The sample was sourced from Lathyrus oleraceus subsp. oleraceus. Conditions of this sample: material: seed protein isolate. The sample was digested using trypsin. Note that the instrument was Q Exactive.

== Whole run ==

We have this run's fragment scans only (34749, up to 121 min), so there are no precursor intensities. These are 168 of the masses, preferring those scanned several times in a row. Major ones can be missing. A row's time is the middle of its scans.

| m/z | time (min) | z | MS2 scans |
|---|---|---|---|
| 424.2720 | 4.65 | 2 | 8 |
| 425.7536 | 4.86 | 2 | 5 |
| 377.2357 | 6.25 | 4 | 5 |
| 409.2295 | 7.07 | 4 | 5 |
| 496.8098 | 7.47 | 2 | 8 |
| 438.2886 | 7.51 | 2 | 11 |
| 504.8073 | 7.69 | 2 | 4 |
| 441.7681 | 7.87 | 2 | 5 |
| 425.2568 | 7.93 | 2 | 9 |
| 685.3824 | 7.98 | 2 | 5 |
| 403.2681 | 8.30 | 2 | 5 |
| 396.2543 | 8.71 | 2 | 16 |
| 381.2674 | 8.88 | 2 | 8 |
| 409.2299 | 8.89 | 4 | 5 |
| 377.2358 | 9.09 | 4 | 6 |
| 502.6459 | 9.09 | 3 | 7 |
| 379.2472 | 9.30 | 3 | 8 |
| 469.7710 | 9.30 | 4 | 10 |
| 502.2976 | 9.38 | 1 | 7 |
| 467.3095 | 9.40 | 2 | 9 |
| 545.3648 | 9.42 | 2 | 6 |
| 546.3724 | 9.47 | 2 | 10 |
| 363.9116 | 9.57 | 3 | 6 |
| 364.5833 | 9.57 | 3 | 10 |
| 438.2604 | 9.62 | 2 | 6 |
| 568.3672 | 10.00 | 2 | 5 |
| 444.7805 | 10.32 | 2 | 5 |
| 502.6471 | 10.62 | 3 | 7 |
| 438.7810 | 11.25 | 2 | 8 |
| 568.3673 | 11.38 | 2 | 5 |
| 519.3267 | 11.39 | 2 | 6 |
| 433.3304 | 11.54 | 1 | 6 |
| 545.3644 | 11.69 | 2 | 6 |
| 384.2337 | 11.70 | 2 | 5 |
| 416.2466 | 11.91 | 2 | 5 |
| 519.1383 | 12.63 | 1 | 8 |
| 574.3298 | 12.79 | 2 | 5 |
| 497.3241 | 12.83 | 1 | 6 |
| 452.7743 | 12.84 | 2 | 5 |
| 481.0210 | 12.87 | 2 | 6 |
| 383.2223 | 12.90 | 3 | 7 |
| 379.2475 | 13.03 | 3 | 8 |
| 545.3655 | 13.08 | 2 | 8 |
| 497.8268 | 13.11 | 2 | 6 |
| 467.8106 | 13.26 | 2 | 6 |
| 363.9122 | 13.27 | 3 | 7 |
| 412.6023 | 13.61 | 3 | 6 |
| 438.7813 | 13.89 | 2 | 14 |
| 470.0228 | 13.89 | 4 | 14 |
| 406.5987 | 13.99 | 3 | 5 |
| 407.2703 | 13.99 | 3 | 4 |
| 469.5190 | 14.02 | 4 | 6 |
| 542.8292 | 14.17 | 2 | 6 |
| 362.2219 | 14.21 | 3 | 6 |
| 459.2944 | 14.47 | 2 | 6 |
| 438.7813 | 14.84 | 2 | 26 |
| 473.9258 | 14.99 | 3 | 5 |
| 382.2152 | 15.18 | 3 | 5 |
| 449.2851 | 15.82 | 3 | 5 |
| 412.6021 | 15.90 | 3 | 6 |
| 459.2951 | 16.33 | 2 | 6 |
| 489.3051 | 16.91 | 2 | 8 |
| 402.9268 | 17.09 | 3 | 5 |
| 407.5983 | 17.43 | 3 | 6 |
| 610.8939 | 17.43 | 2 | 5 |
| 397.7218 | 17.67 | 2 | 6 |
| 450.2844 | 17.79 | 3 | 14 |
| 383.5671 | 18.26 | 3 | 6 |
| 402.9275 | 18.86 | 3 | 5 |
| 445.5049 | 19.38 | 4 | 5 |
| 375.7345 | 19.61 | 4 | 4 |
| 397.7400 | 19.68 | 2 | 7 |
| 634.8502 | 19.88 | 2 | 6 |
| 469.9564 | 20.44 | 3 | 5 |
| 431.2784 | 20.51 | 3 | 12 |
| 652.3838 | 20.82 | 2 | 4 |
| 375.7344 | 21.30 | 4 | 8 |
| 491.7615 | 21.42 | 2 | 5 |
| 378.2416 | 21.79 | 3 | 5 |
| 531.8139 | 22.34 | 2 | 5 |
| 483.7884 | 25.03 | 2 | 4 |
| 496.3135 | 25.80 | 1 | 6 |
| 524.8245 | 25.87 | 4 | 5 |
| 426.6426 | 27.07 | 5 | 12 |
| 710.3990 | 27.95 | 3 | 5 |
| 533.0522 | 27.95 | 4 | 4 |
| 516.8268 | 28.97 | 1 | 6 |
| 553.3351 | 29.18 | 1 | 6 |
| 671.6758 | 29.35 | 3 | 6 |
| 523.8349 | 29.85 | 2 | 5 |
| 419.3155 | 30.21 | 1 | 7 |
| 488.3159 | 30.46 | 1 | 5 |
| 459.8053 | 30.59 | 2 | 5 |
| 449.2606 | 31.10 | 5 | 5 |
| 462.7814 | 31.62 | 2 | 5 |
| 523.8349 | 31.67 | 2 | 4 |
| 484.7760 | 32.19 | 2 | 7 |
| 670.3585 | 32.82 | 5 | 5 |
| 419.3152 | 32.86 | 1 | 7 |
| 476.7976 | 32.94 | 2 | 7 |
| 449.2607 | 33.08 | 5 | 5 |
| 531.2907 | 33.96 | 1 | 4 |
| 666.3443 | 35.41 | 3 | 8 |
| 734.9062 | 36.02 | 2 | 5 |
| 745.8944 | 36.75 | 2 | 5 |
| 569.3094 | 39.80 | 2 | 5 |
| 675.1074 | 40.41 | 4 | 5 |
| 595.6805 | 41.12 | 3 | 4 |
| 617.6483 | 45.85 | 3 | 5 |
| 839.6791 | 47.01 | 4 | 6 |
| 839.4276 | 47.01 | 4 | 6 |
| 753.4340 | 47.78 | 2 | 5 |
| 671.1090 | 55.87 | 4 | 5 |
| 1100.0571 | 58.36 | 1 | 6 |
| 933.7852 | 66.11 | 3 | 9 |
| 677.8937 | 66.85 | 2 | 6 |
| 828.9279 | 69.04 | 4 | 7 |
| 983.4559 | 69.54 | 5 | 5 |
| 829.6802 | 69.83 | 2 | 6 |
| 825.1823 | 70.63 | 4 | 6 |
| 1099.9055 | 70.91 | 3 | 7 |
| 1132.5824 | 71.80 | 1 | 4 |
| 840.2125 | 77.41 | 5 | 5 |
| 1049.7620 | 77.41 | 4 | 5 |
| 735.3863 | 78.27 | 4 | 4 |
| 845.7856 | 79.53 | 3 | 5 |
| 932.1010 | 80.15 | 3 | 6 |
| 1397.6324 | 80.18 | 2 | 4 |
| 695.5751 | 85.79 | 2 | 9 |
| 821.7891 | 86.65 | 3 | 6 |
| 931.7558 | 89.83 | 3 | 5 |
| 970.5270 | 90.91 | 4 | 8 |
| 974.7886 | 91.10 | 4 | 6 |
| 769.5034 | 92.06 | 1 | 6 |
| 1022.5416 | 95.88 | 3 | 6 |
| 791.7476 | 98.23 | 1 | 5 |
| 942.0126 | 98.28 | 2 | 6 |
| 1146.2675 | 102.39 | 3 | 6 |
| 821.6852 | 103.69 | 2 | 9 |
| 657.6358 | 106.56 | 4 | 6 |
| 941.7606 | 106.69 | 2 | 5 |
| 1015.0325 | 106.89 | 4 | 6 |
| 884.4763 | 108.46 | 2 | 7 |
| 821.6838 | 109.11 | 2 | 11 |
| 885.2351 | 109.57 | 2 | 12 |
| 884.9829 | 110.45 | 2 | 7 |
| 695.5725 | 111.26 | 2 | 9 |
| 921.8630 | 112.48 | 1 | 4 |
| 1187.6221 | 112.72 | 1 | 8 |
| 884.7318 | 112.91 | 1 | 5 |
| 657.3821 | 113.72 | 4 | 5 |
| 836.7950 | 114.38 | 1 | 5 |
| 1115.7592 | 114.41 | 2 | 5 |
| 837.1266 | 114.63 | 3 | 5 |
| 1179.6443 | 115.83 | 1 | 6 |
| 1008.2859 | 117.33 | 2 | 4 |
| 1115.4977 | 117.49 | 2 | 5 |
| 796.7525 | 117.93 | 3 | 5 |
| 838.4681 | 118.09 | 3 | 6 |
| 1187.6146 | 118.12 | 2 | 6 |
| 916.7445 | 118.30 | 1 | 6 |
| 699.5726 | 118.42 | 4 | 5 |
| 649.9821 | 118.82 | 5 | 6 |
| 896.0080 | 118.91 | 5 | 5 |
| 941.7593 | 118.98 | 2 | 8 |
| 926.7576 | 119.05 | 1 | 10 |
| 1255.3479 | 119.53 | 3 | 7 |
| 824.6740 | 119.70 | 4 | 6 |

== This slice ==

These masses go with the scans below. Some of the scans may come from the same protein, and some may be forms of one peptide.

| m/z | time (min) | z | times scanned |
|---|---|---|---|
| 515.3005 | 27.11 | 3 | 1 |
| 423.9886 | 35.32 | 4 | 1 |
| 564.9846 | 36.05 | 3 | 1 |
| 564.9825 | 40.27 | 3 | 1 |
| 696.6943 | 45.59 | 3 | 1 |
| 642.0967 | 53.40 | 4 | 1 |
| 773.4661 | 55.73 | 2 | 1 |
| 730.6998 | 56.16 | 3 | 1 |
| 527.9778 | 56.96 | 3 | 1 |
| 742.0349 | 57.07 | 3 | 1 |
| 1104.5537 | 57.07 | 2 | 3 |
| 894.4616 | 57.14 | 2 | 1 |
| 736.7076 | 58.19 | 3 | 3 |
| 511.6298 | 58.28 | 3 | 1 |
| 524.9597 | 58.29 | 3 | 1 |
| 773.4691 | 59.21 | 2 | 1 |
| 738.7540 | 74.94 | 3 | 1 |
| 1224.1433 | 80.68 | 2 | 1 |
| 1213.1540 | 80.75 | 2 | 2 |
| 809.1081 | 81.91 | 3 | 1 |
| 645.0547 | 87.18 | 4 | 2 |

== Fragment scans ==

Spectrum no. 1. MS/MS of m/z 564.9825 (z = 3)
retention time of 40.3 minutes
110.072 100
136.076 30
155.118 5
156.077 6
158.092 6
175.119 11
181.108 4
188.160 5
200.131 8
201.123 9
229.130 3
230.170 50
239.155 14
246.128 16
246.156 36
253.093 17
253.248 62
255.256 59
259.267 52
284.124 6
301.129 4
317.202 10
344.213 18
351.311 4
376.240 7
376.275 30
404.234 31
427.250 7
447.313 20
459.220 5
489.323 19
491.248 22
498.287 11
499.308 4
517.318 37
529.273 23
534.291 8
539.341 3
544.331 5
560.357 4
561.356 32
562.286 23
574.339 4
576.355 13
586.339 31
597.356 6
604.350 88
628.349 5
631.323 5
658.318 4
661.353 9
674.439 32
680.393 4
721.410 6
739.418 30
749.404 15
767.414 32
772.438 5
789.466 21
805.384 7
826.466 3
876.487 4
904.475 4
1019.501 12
Putative IDs:
- [TMT6plex]-SSISYHN[Deamidated]INAK[TMT6plex] [99%]
Protein: p54 protein (p54, O49927)
Matched peaks: [(110.07, "immonium H"), (136.08, "immonium Y"), (201.12, "int(SI)"), (230.17, "whole tag"), (253.09, "int(HN[Deamidated])"), (301.13, "int(YH)"), (317.20, "b1"), (376.24, "a2"), (376.28, "y1"), (404.23, "b2"), (447.31, "y2"), (489.32, "a3"), (499.31, "b3-H2O"), (517.32, "b3"), (544.33, "y3-NH3"), (561.36, "y3"), (576.36, "a4"), (586.34, "b4-H2O"), (604.35, "b4"), (674.44, "y4"), (739.42, "a5"), (749.40, "b5-H2O"), (767.41, "b5"), (772.44, "y5-NH3"), (789.47, "y5"), (904.48, "b6"), (1019.50, "b7")]

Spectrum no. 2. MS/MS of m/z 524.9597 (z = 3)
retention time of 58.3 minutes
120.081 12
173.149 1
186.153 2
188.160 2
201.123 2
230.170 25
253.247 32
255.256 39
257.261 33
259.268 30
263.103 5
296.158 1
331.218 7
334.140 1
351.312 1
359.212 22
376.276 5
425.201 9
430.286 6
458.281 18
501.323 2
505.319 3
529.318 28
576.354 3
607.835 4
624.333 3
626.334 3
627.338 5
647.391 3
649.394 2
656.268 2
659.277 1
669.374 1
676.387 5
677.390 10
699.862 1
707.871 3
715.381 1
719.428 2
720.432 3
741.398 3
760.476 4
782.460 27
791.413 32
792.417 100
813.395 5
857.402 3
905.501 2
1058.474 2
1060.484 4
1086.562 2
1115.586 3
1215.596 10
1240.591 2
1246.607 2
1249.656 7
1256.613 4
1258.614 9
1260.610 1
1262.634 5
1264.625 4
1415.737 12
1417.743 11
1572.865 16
Putative IDs:
- [TMT6plex]-EVAFDIAAEK[TMT6plex] with a sodium ion in place of a proton (+21.982 Da) (unlocalised) [90%]
Protein: p54 protein (p54, O49927)
Matched peaks: [(120.08, "immonium F"), (230.17, "whole tag"), (331.22, "a1"), (359.21, "b1"), (376.28, "y1"), (430.29, "a2"), (458.28, "b2"), (501.32, "a3"), (505.32, "y2"), (529.32, "b3"), (576.35, "y3"), (607.84, "y9++"), (647.39, "y4"), (676.39, "b4"), (760.48, "y5"), (813.40, "b5"), (1115.59, "y8"), (1572.87, "parent")]

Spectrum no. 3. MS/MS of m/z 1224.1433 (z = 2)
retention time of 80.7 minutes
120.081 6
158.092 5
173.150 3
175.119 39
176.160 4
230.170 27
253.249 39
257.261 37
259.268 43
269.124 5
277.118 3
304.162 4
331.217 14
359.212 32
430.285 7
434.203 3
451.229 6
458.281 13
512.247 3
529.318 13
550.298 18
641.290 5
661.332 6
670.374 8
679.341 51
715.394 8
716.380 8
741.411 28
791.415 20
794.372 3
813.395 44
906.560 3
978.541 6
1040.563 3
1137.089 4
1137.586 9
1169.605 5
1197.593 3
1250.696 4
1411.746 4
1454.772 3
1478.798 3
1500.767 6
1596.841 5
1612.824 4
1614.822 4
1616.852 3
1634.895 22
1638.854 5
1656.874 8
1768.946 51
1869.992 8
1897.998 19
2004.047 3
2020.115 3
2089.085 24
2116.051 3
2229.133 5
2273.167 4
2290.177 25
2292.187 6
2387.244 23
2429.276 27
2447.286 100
Against scan 2, the neutral mass is about 874.41 Da heavier. Recurring here: that scan's b1, b2, b3 and b5. Moved by the same mass: scan 2's y1 to 1250.70 (y8 here), y5 to 1634.90 (y12 here).
Putative IDs:
- [TMT6plex]-EVAFDIAAEK[TMT6plex]VDEVFER and a sodium ion in place of a proton (+21.982 Da), position not fixed by the fragments [90%]
Protein: p54 protein (p54, O49927)
Matched peaks: [(120.08, "immonium F"), (158.09, "y1-NH3"), (175.12, "y1"), (230.17, "whole tag"), (277.12, "int(FE)"), (304.16, "y2"), (331.22, "a1"), (359.21, "b1"), (430.29, "a2"), (434.20, "y3-NH3"), (451.23, "y3"), (458.28, "b2"), (529.32, "b3"), (550.30, "y4"), (661.33, "y5-H2O"), (679.34, "y5"), (794.37, "y6"), (813.40, "b5"), (1137.09, "b16++"), (1137.59, "b16++ M+1"), (1169.61, "a9"), (1197.59, "b9"), (1250.70, "y8"), (1634.90, "y12"), (1768.95, "b12"), (1869.99, "a13"), (1898.00, "b13"), (2089.09, "y16"), (2273.17, "b16"), (2447.29, "parent")]

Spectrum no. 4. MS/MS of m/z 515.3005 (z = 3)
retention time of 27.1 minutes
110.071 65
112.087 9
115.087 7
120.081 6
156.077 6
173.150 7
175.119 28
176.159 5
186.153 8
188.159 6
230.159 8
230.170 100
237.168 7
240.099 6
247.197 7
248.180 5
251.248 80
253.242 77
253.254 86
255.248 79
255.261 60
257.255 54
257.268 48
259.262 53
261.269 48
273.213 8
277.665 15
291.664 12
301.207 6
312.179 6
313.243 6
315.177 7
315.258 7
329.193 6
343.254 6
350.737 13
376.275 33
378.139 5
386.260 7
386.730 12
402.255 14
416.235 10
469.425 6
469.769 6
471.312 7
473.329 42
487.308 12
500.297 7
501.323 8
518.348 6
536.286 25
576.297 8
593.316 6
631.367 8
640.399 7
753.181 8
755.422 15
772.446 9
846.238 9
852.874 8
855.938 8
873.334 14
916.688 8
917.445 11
Putative IDs:
- [TMT6plex]-ATVRDPSDPK[TMT6plex] [99%]
Protein: NAD-dependent epimerase/dehydratase domain-containing protein (KIW84_043819, A0A9D5APK9)
Matched peaks: [(112.09, "immonium R-NH3"), (230.17, "whole tag"), (237.17, "y2++"), (273.21, "a1"), (301.21, "b1"), (329.19, "y4-H2O++"), (376.28, "y1"), (386.73, "b5++"), (402.26, "b2"), (469.77, "b7-H2O++"), (473.33, "y2"), (501.32, "b3"), (536.29, "b8++"), (576.30, "b9-NH3++"), (640.40, "b4-NH3"), (755.42, "b5-NH3"), (772.45, "b5")]

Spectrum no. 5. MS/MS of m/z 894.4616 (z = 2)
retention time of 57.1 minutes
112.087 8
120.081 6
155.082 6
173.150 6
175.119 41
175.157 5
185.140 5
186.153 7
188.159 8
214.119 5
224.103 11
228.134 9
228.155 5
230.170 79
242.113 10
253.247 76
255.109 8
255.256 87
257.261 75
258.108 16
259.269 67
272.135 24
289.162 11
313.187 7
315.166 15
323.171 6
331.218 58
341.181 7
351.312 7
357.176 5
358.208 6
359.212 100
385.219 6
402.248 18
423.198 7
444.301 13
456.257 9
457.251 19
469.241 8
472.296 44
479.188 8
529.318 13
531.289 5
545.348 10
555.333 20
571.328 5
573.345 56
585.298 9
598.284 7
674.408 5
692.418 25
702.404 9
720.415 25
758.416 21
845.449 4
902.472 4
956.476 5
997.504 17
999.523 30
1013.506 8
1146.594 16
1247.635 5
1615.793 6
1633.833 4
Putative IDs: no reliable match

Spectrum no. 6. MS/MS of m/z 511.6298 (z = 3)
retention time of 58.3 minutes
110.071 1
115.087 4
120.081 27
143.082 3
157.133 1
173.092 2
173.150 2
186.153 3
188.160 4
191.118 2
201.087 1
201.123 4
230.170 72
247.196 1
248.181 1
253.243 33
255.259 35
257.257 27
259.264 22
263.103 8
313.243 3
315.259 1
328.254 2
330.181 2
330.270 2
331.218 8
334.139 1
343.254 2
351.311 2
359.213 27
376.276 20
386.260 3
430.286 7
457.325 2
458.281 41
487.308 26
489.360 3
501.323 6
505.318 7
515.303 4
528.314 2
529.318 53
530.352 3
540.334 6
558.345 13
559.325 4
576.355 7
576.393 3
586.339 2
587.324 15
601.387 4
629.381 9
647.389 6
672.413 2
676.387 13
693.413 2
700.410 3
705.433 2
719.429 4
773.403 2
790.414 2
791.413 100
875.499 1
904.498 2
Putative IDs: none found

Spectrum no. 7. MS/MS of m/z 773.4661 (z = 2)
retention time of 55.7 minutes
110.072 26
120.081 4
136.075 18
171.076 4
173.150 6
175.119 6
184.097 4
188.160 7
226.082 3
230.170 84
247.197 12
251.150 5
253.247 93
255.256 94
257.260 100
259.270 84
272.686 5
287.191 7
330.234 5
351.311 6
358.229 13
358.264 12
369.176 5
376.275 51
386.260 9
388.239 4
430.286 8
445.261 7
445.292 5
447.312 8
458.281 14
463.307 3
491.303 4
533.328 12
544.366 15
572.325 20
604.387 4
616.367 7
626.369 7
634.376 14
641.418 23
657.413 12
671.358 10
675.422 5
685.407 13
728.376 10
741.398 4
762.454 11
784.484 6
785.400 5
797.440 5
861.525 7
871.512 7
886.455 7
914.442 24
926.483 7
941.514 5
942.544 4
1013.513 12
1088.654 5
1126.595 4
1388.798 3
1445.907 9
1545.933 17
Putative IDs:
- [TMT6plex]-K[Succinyl]NIVSALDK[TMT6plex] [90%]
Protein: p54 protein (p54, O49927)
Matched peaks: [(230.17, "whole tag"), (358.26, "y1-H2O"), (376.28, "y1"), (430.29, "a1"), (458.28, "b1"), (491.30, "y2"), (572.33, "b2"), (604.39, "y3"), (657.41, "a3"), (675.42, "y4"), (685.41, "b3"), (762.45, "y5"), (784.48, "b4"), (861.53, "y6"), (871.51, "b5"), (942.54, "b6"), (1088.65, "y8"), (1545.93, "parent")]

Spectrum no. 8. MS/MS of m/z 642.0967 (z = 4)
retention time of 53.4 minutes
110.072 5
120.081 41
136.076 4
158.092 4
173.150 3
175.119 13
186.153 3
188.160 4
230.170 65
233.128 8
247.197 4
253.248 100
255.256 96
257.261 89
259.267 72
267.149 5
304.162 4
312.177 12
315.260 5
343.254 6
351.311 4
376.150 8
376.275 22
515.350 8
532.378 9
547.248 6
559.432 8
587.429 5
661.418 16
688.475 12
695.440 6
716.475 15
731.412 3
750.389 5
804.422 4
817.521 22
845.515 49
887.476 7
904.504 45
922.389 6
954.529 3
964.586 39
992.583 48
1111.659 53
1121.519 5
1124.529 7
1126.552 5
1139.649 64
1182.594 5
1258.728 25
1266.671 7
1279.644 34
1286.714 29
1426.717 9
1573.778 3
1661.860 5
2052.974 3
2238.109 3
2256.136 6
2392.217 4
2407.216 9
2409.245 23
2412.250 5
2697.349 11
Putative IDs:
- [TMT6plex]-K[TMT6plex]EEFFFPYDNEERK[TMT6plex] [99%]
Protein: p54 protein (p54, O49927)
Matched peaks: [(120.08, "immonium F"), (136.08, "immonium Y"), (230.17, "whole tag"), (376.15, "int(PYD)"), (376.28, "y1"), (515.35, "y2-NH3"), (532.38, "y2"), (559.43, "a1"), (587.43, "b1"), (661.42, "y3"), (688.48, "a2"), (716.48, "b2"), (817.52, "a3"), (845.52, "b3"), (887.48, "y5-NH3"), (904.50, "y5"), (964.59, "a4"), (992.58, "b4"), (1111.66, "a5"), (1139.65, "b5"), (1182.59, "y7"), (1258.73, "a6"), (1279.64, "y8"), (1286.71, "b6"), (1426.72, "y9"), (1573.78, "y10"), (1661.86, "b9")]

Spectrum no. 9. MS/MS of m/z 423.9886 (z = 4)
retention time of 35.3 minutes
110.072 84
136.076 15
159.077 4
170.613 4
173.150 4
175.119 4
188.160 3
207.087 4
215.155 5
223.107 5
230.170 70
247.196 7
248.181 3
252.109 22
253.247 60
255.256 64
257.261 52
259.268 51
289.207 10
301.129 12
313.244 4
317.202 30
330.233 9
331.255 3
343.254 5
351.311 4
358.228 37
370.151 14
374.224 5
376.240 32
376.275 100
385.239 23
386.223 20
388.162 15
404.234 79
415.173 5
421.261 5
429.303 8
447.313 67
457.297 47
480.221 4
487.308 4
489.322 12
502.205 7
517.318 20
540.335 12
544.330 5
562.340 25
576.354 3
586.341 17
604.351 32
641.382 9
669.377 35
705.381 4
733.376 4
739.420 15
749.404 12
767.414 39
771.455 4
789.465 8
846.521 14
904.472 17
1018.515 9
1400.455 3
The same neutral mass as scan 1, in a different charge state, but 5 min earlier. A modification may sit on another residue here, which would move the fragments between the two sites. The peaks in common include scan 1's b2, b3, b4, b5, b6, y1, y2 and y5.
Putative IDs:
- [TMT6plex]-SSISYHNIN[Deamidated]AK[TMT6plex] [99%]
Protein: p54 protein (p54, O49927)
Matched peaks: [(110.07, "immonium H"), (136.08, "immonium Y"), (230.17, "whole tag"), (252.11, "int(HN)"), (289.21, "a1"), (301.13, "int(YH)"), (317.20, "b1"), (370.15, "int(SYH-H2O)"), (376.24, "a2"), (376.28, "y1"), (386.22, "b2-H2O"), (388.16, "int(SYH)"), (404.23, "b2"), (415.17, "int(YHN)"), (429.30, "y2-H2O"), (447.31, "y2"), (480.22, "int(HNIN[Deamidated])"), (489.32, "a3"), (502.21, "int(SYHN)"), (517.32, "b3"), (544.33, "y3-H2O"), (562.34, "y3"), (576.35, "a4"), (586.34, "b4-H2O"), (604.35, "b4"), (739.42, "a5"), (749.40, "b5-H2O"), (767.41, "b5"), (789.47, "y5"), (904.47, "b6"), (1018.52, "b7")]

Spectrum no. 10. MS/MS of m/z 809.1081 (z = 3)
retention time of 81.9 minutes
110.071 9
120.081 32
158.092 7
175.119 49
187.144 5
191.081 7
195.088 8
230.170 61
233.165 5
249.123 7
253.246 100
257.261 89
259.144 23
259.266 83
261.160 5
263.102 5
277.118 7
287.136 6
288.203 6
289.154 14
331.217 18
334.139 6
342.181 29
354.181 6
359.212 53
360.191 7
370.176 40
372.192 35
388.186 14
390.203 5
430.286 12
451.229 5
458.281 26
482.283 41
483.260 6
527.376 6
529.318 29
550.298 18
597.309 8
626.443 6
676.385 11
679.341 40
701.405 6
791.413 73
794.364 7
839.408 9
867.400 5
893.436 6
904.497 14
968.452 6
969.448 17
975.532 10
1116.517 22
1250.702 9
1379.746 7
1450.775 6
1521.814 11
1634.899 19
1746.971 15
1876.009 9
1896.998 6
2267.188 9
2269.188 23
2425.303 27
Against scan 3, this peptide measures about 21.97 Da lighter. The peaks in common include that scan's b3, y1, y3, y4, y5, y6, y8 and y12. Shifted by that mass: scan 3's b5 to 791.41, b12 to 1746.97, b13 to 1876.01.
Putative IDs:
- [TMT6plex]-EVAFDIAAEK[TMT6plex]VDEVFER [99%]
Protein: p54 protein (p54, O49927)
Matched peaks: [(120.08, "immonium F"), (158.09, "y1-NH3"), (175.12, "y1"), (230.17, "whole tag"), (287.14, "y2-NH3"), (331.22, "a1"), (334.14, "int(AFD)"), (359.21, "b1"), (430.29, "a2"), (451.23, "y3"), (458.28, "b2"), (529.32, "b3"), (550.30, "y4"), (676.39, "b4"), (679.34, "y5"), (701.41, "int(EK[TMT6plex]VD)"), (791.41, "b5"), (794.36, "y6"), (893.44, "y7"), (904.50, "b6"), (975.53, "b7"), (1250.70, "y8"), (1379.75, "y9"), (1450.78, "y10"), (1521.81, "y11"), (1634.90, "y12"), (1746.97, "b12"), (1876.01, "b13"), (1897.00, "y14"), (2425.30, "parent")]

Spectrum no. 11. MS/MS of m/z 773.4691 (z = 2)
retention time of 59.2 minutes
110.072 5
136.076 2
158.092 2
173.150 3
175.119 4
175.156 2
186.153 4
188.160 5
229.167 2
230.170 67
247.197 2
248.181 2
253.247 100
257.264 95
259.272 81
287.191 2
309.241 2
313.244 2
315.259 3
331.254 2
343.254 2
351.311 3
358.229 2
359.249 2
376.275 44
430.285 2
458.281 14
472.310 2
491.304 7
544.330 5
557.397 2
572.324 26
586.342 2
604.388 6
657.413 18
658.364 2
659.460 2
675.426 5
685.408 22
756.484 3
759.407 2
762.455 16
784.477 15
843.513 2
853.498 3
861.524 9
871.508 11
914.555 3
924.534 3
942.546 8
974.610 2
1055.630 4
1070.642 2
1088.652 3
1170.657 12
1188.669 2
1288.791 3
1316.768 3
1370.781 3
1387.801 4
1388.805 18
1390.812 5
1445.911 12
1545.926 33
The same precursor as scan 7, but 3 min later. Recurring here: that scan's b6, y1, y2, y3, y4, y5, y6 and y8.
Putative IDs:
- [TMT6plex]-K[Succinyl]NIVSALDK[TMT6plex] [90%]
Protein: p54 protein (p54, O49927)
Matched peaks: [(230.17, "whole tag"), (359.25, "y1-NH3"), (376.28, "y1"), (430.29, "a1"), (458.28, "b1"), (491.30, "y2"), (544.33, "a2"), (572.32, "b2"), (604.39, "y3"), (657.41, "a3"), (675.43, "y4"), (685.41, "b3"), (756.48, "a4"), (762.46, "y5"), (784.48, "b4"), (843.51, "y6-H2O"), (853.50, "b5-H2O"), (861.52, "y6"), (871.51, "b5"), (914.56, "a6"), (924.53, "b6-H2O"), (942.55, "b6"), (974.61, "y7"), (1055.63, "b7"), (1070.64, "y8-H2O"), (1088.65, "y8"), (1170.66, "b8"), (1545.93, "parent")]

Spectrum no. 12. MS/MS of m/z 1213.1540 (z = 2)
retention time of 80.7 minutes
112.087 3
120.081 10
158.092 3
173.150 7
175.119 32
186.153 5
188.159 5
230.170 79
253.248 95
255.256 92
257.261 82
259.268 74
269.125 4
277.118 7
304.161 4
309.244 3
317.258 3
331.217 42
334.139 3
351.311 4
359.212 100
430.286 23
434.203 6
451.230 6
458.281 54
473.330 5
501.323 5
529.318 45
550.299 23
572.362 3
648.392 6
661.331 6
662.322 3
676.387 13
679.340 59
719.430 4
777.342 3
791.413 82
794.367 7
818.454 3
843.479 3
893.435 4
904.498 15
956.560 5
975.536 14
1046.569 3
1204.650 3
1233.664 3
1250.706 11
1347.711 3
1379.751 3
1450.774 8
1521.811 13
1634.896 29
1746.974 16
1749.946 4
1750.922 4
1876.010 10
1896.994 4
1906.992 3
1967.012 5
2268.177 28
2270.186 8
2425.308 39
Same neutral mass as scan 10, at another charge. Recurring here: that scan's y5, y6, y7, y8, y10, y11, y12 and y14.
Putative IDs:
- [TMT6plex]-EVAFDIAAEK[TMT6plex]VDEVFER [99%]
Protein: p54 protein (p54, O49927)
Matched peaks: [(112.09, "immonium R-NH3"), (120.08, "immonium F"), (158.09, "y1-NH3"), (175.12, "y1"), (230.17, "whole tag"), (277.12, "int(FE)"), (304.16, "y2"), (331.22, "a1"), (334.14, "int(AFD)"), (359.21, "b1"), (430.29, "a2"), (434.20, "y3-NH3"), (451.23, "y3"), (458.28, "b2"), (501.32, "a3"), (529.32, "b3"), (550.30, "y4"), (572.36, "int(K[TMT6plex]VD)"), (648.39, "a4"), (661.33, "y5-H2O"), (676.39, "b4"), (679.34, "y5"), (777.34, "y6-NH3"), (791.41, "b5"), (794.37, "y6"), (893.44, "y7"), (904.50, "b6"), (975.54, "b7"), (1046.57, "b8"), (1204.65, "parent-NH3++"), (1233.66, "y8-NH3"), (1250.71, "y8"), (1450.77, "y10"), (1521.81, "y11"), (1634.90, "y12"), (1746.97, "b12"), (1876.01, "b13"), (1896.99, "y14"), (2425.31, "parent")]

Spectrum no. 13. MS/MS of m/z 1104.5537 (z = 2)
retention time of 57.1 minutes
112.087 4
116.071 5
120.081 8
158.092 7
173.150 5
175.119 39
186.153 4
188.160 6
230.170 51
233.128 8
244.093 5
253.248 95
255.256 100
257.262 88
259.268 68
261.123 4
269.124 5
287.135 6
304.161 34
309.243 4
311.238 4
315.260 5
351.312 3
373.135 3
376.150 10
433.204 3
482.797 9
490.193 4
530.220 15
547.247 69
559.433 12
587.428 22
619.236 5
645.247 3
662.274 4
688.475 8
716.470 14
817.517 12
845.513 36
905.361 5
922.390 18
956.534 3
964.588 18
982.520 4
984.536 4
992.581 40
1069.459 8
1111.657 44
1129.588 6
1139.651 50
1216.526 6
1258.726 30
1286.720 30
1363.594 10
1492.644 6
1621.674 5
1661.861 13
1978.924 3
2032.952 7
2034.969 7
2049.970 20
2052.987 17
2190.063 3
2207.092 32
Against scan 8, this peptide measures about 357.26 Da lighter. Recurring here: scan 8's b1, b2, b3, b4, b5, b6 and b9. Moved by the same mass: that scan's y2 to 175.12 (y1 here), y3 to 304.16 (y2 here), y5 to 547.25 (y4 here), y8 to 922.39 (y7 here), y9 to 1069.46 (y8 here).
Putative IDs:
- [TMT6plex]-K[TMT6plex]EEFFFPYDNEER [99%]
Protein: p54 protein (p54, O49927)
Matched peaks: [(112.09, "immonium R-NH3"), (120.08, "immonium F"), (158.09, "y1-NH3"), (175.12, "y1"), (230.17, "whole tag"), (233.13, "int(PY-CO)"), (244.09, "int(NE)"), (261.12, "int(PY)"), (287.14, "y2-NH3"), (304.16, "y2"), (373.14, "int(NEE)"), (376.15, "int(PYD)"), (433.20, "y3"), (490.19, "int(PYDN)"), (530.22, "y4-NH3"), (547.25, "y4"), (559.43, "a1"), (587.43, "b1"), (619.24, "int(PYDNE)"), (645.25, "y5-NH3"), (662.27, "y5"), (688.48, "a2"), (716.47, "b2"), (817.52, "a3"), (845.51, "b3"), (905.36, "y7-NH3"), (922.39, "y7"), (964.59, "a4"), (992.58, "b4"), (1069.46, "y8"), (1111.66, "a5"), (1139.65, "b5"), (1216.53, "y9"), (1258.73, "a6"), (1286.72, "b6"), (1363.59, "y10"), (1492.64, "y11"), (1621.67, "y12"), (1661.86, "b9")]

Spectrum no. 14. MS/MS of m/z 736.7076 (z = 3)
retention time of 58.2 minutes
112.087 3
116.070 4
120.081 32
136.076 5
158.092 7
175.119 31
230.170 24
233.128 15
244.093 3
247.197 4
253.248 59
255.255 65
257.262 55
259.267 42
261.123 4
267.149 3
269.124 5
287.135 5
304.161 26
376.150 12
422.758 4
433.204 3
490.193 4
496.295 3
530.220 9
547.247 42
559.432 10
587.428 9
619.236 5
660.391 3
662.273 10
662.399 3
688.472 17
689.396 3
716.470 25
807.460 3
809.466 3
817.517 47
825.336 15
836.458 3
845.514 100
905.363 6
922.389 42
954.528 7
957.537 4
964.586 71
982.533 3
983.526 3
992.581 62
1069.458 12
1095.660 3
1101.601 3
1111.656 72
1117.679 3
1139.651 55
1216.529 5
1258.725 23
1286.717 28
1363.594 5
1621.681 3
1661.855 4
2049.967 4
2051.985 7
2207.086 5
Same neutral mass as scan 13, at another charge. The peaks in common include that scan's y3, y4, y5, y7, y8, y9, y10 and y12.
Putative IDs:
- [TMT6plex]-K[TMT6plex]EEFFFPYDNEER [99%]
Protein: p54 protein (p54, O49927)
Matched peaks: [(112.09, "immonium R-NH3"), (120.08, "immonium F"), (136.08, "immonium Y"), (158.09, "y1-NH3"), (175.12, "y1"), (230.17, "whole tag"), (233.13, "int(PY-CO)"), (244.09, "int(NE)"), (261.12, "int(PY)"), (287.14, "y2-NH3"), (304.16, "y2"), (376.15, "int(PYD)"), (433.20, "y3"), (490.19, "int(PYDN)"), (530.22, "y4-NH3"), (547.25, "y4"), (559.43, "a1"), (587.43, "b1"), (619.24, "int(PYDNE)"), (662.27, "y5"), (688.47, "a2"), (716.47, "b2"), (817.52, "a3"), (825.34, "y6"), (845.51, "b3"), (905.36, "y7-NH3"), (922.39, "y7"), (964.59, "a4"), (992.58, "b4"), (1069.46, "y8"), (1111.66, "a5"), (1139.65, "b5"), (1216.53, "y9"), (1258.73, "a6"), (1286.72, "b6"), (1363.59, "y10"), (1621.68, "y12"), (1661.86, "b9")]

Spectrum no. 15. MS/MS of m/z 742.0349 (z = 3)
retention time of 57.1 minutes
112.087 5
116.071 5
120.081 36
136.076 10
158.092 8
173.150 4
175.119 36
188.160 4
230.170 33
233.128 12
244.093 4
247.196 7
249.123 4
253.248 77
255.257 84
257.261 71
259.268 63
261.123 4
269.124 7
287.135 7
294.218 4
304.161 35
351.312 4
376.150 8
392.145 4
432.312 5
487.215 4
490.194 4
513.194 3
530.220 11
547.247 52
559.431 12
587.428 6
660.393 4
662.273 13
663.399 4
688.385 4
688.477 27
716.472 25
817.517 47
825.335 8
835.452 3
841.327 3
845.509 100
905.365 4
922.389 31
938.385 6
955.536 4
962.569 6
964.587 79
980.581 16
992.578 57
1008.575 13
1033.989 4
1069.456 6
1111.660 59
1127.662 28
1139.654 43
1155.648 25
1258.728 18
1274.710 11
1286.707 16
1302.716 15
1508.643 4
Putative IDs: none found

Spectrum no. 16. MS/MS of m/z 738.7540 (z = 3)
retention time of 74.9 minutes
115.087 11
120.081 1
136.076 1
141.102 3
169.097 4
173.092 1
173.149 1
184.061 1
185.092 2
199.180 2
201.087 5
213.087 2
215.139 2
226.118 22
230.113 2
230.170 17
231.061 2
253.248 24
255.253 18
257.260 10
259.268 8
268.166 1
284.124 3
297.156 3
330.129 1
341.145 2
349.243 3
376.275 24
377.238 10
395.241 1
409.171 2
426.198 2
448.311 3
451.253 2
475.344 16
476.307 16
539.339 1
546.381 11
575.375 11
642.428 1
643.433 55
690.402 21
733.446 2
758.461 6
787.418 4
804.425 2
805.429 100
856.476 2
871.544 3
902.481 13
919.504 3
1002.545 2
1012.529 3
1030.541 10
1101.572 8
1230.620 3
Putative IDs:
- [TMT6plex]-FVVDDPQAELIDPAVK[TMT6plex] [99%]
Protein: NAD-dependent epimerase/dehydratase domain-containing protein (KIW84_043819, A0A9D5APK9)
Matched peaks: [(120.08, "immonium F"), (141.10, "int(PA-CO)"), (169.10, "int(PA)"), (173.09, "int(AE-CO)"), (185.09, "int(DP-CO)"), (201.09, "int(AE)"), (213.09, "int(DP)"), (226.12, "int(PQ)"), (230.17, "whole tag"), (231.06, "int(DD)"), (268.17, "int(PAV)"), (284.12, "int(DPA)"), (297.16, "int(PQA)"), (330.13, "int(VDD)"), (341.15, "int(DPQ)"), (349.24, "a1"), (376.28, "y1"), (377.24, "b1"), (426.20, "int(PQAE)"), (448.31, "a2"), (475.34, "y2"), (476.31, "b2"), (546.38, "y3"), (575.38, "b3"), (643.43, "y4"), (690.40, "b4"), (758.46, "y5"), (787.42, "b5-H2O"), (805.43, "b5"), (871.54, "y6"), (902.48, "b6"), (919.50, "y15++"), (1002.55, "a7"), (1012.53, "b7-H2O"), (1030.54, "b7"), (1101.57, "b8"), (1230.62, "b9")]

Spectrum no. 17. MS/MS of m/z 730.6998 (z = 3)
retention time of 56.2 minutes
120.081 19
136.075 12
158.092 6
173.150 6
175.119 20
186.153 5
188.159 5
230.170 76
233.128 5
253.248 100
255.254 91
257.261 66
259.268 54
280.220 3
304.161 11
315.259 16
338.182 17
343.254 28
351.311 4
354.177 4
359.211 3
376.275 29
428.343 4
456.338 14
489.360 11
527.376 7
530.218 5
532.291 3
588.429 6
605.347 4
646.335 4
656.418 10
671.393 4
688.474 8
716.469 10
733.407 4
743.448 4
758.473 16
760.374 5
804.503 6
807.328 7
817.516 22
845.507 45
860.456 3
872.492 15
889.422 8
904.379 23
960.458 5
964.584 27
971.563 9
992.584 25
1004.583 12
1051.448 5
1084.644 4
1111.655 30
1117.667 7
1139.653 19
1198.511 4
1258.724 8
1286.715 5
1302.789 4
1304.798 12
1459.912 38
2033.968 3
Compared with scan 13, the neutral mass is about 18.02 Da lighter. The peaks in common include that scan's b2, b3, b4, b5, b6, y1 and y2. Moved by the same mass: scan 13's y7 to 904.38, y8 to 1051.45, y9 to 1198.51.
Putative IDs:
- [TMT6plex]-K[TMT6plex]EEFFFPYD[Dehydrated]NEER [85%]
- none of these [15%]
Protein: p54 protein (p54, O49927)
Matched peaks: [(120.08, "immonium F"), (136.08, "immonium Y"), (158.09, "y1-NH3"), (175.12, "y1"), (230.17, "whole tag"), (304.16, "y2"), (530.22, "y4-NH3"), (688.47, "a2"), (716.47, "b2"), (807.33, "y6"), (817.52, "a3"), (845.51, "b3"), (904.38, "y7"), (964.58, "a4"), (992.58, "b4"), (1051.45, "y8"), (1111.66, "a5"), (1139.65, "b5"), (1198.51, "y9"), (1258.72, "a6"), (1286.72, "b6")]

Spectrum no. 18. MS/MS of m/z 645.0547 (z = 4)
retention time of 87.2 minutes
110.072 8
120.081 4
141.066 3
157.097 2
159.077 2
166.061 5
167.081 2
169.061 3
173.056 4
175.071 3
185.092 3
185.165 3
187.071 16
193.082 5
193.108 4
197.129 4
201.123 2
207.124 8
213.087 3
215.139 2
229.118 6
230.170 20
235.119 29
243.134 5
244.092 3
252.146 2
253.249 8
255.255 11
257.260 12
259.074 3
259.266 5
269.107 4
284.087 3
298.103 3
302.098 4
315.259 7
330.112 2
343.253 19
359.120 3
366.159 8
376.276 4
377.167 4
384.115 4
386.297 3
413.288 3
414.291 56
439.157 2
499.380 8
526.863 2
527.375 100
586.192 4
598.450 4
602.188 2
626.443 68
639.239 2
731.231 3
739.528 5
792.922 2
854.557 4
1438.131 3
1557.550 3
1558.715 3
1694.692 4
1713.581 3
Putative IDs:
- [+229.1629]-IALVIDGEGELEM[+15.9949]AC[+45.9877]PHMPSSS [45%]
- [+229.1629]-IALVIDGEGELEMAC[+45.9877]PHM[+15.9949]PSSS [30%]
- [+229.1629]-IALVIDGEGELEMAC[+45.9877]PH[+15.9949]MPSSS [5%]
- [+229.1629]-IALVIDGEGELEMAC[+45.9877]P[+15.9949]HMPSSS [5%]
Protein: p54 protein (p54, O49927)
Matched peaks, assuming the first: [(110.07, "immonium H"), (157.10, "int(PS-CO)"), (159.08, "int(GE-CO)"), (167.08, "int(PS-H2O)"), (169.06, "int(GE-H2O)"), (173.06, "int(DG)"), (175.07, "y2-H2O"), (185.09, "int(PS)"), (187.07, "int(GE)"), (193.08, "y2"), (201.12, "int(ID-CO)"), (207.12, "int(PH-CO)"), (215.14, "int(EL-CO)"), (229.12, "int(ID)"), (230.17, "whole tag"), (235.12, "int(PH)"), (243.13, "int(EL)"), (244.09, "int(GEG)"), (269.11, "int(HM)"), (284.09, "int(DGE-H2O)"), (302.10, "int(DGE)"), (315.26, "a1"), (343.25, "b1"), (359.12, "int(DGEG)"), (366.16, "int(PHM)"), (377.17, "y4"), (384.12, "int(C[+45.9877]PH)"), (386.30, "a2"), (414.29, "b2"), (499.38, "a3"), (527.38, "b3"), (598.45, "a4"), (626.44, "b4"), (739.53, "b5"), (854.56, "b6")]

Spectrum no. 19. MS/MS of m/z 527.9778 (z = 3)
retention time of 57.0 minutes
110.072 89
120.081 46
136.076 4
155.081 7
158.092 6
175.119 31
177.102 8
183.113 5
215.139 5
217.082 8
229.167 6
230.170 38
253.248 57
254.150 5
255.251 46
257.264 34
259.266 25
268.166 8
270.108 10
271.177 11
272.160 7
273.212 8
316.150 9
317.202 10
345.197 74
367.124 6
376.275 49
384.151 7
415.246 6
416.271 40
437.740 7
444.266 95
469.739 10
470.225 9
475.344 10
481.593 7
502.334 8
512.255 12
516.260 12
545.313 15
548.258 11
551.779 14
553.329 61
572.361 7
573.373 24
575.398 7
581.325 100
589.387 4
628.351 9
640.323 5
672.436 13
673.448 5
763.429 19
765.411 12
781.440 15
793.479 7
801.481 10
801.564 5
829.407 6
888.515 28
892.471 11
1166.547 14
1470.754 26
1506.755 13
Putative IDs:
- [TMT6plex]-DVHLSEVATILR [99%]
Protein: NAD-dependent epimerase/dehydratase domain-containing protein (KIW84_043819, A0A9D5APK9)
Matched peaks: [(110.07, "immonium H"), (158.09, "y1-NH3"), (175.12, "y1"), (215.14, "int(TI)"), (217.08, "int(SE)"), (230.17, "whole tag"), (254.15, "int(VAT-H2O)"), (271.18, "y2-NH3"), (272.16, "int(VAT)"), (316.15, "int(SEV)"), (317.20, "a1"), (345.20, "b1"), (416.27, "a2"), (444.27, "b2"), (502.33, "y4"), (553.33, "a3"), (573.37, "y5"), (581.33, "b3"), (672.44, "y6"), (763.43, "b5-H2O"), (781.44, "b5"), (801.48, "y7"), (888.52, "y8"), (892.47, "b6-H2O")]

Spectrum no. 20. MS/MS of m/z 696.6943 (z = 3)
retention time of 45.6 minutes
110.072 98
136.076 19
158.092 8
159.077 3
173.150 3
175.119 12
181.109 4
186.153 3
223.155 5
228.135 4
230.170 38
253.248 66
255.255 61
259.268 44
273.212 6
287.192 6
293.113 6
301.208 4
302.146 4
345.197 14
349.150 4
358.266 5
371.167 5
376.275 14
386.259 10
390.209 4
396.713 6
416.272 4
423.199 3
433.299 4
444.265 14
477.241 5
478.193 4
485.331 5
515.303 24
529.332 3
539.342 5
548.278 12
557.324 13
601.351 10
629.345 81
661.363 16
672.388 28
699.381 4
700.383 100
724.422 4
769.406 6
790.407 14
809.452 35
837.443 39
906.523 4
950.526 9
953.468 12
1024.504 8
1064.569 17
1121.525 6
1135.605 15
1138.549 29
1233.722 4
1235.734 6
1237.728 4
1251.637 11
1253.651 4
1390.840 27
Putative IDs:
- [TMT6plex]-DVANAHINAYEIASASGR [99%]
Protein: NAD-dependent epimerase/dehydratase domain-containing protein (KIW84_043819, A0A9D5APK9)
Matched peaks: [(110.07, "immonium H"), (136.08, "immonium Y"), (158.09, "y1-NH3"), (159.08, "int(AS)"), (175.12, "y1"), (228.14, "int(IN)"), (230.17, "whole tag"), (293.11, "int(YE)"), (302.15, "y3-NH3"), (345.20, "b1"), (349.15, "int(NAY)"), (390.21, "y4"), (416.27, "a2"), (444.27, "b2"), (477.24, "y5"), (478.19, "int(NAYE)"), (515.30, "b3"), (548.28, "y6"), (601.35, "a4"), (629.35, "b4"), (661.36, "y7"), (672.39, "a5"), (700.38, "b5"), (790.41, "y8"), (809.45, "a6"), (837.44, "b6"), (950.53, "b7"), (953.47, "y9"), (1024.50, "y10"), (1064.57, "b8"), (1121.53, "y11-NH3"), (1135.61, "b9"), (1138.55, "y11"), (1251.64, "y12")]

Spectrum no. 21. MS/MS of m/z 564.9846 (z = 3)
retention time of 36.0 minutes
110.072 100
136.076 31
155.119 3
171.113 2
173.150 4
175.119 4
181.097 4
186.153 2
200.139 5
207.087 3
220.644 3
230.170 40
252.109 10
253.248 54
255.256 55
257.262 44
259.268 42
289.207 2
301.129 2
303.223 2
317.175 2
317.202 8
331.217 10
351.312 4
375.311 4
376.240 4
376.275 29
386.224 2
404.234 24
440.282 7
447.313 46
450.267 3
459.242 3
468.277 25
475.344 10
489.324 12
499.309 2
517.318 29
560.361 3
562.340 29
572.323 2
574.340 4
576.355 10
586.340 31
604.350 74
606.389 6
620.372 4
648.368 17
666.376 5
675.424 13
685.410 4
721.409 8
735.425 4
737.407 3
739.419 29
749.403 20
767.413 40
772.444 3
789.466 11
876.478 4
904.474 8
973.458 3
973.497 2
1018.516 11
Same precursor as scan 1, but 4 min earlier. A modification may sit on another residue here, which would move the fragments between the two sites. Shared peaks include scan 1's b2, b3, b4, b5, b6, y1, y2 and y5.
Putative IDs:
- [TMT6plex]-SSISYHNIN[Deamidated]AK[TMT6plex] [99%]
Protein: p54 protein (p54, O49927)
Matched peaks: [(110.07, "immonium H"), (136.08, "immonium Y"), (230.17, "whole tag"), (252.11, "int(HN)"), (289.21, "a1"), (301.13, "int(YH)"), (317.20, "b1"), (376.24, "a2"), (376.28, "y1"), (386.22, "b2-H2O"), (404.23, "b2"), (447.31, "y2"), (489.32, "a3"), (499.31, "b3-H2O"), (517.32, "b3"), (562.34, "y3"), (576.36, "a4"), (586.34, "b4-H2O"), (604.35, "b4"), (675.42, "y4"), (739.42, "a5"), (749.40, "b5-H2O"), (767.41, "b5"), (772.44, "y5-NH3"), (789.47, "y5"), (876.48, "a6"), (904.47, "b6"), (1018.52, "b7")]

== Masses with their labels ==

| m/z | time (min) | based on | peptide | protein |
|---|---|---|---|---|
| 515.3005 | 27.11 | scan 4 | [TMT6plex]-ATVRDPSDPK[TMT6plex] | NAD-dependent epimerase/dehydratase domain-containing protein (A0A9D5APK9) |
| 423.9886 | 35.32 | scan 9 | [TMT6plex]-SSISYHNIN[Deamidated]AK[TMT6plex] | p54 |
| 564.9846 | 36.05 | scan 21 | [TMT6plex]-SSISYHNIN[Deamidated]AK[TMT6plex] | p54 |
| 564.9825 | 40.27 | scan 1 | [TMT6plex]-SSISYHN[Deamidated]INAK[TMT6plex] | p54 |
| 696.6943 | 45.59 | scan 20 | [TMT6plex]-DVANAHINAYEIASASGR | NAD-dependent epimerase/dehydratase domain-containing protein (A0A9D5APK9) |
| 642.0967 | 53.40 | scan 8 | [TMT6plex]-K[TMT6plex]EEFFFPYDNEERK[TMT6plex] | p54 |
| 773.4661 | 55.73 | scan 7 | [TMT6plex]-K[Succinyl]NIVSALDK[TMT6plex] | p54 |
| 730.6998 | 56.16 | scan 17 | [TMT6plex]-K[TMT6plex]EEFFFPYD[Dehydrated]NEER | p54 |
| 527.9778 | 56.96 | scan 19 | [TMT6plex]-DVHLSEVATILR | NAD-dependent epimerase/dehydratase domain-containing protein (A0A9D5APK9) |
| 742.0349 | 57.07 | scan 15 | unknown | - |
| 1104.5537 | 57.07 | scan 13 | [TMT6plex]-K[TMT6plex]EEFFFPYDNEER | p54 |
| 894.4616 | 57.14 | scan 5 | unknown | - |
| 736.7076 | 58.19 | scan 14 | [TMT6plex]-K[TMT6plex]EEFFFPYDNEER | p54 |
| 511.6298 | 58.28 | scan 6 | unknown | - |
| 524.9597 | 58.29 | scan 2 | [TMT6plex]-EVAFDIAAEK[TMT6plex] with a sodium ion in place of a proton (+21.982 Da) (unlocalised) | p54 |
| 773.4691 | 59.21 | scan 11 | [TMT6plex]-K[Succinyl]NIVSALDK[TMT6plex] | p54 |
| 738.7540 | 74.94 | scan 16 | [TMT6plex]-FVVDDPQAELIDPAVK[TMT6plex] | NAD-dependent epimerase/dehydratase domain-containing protein (A0A9D5APK9) |
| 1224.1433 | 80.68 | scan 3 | [TMT6plex]-EVAFDIAAEK[TMT6plex]VDEVFER, carrying a sodium ion in place of a proton (+21.982 Da) at an undetermined site | p54 |
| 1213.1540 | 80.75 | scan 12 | [TMT6plex]-EVAFDIAAEK[TMT6plex]VDEVFER | p54 |
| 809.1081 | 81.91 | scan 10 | [TMT6plex]-EVAFDIAAEK[TMT6plex]VDEVFER | p54 |
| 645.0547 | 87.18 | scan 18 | [+229.1629]-IALVIDGEGELEM[+15.9949]AC[+45.9877]PHMPSSS (site uncertain) | p54 |

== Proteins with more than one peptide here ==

- Scans 1, 2, 3, 7, 8, 9, 10, 11, 12, 13, 14, 17, 18 and 21: 7 peptides of p54 protein (p54, O49927). These scans cover residues 348-369, 377-387, 433-441 and 445-475 of its 483 residues.
- Scans 4, 16, 19 and 20: 4 peptides of NAD-dependent epimerase/dehydratase domain-containing protein (KIW84_043819, A0A9D5APK9). These scans cover residues 34-43, 92-107, 232-249 and 256-267 of its 325 residues.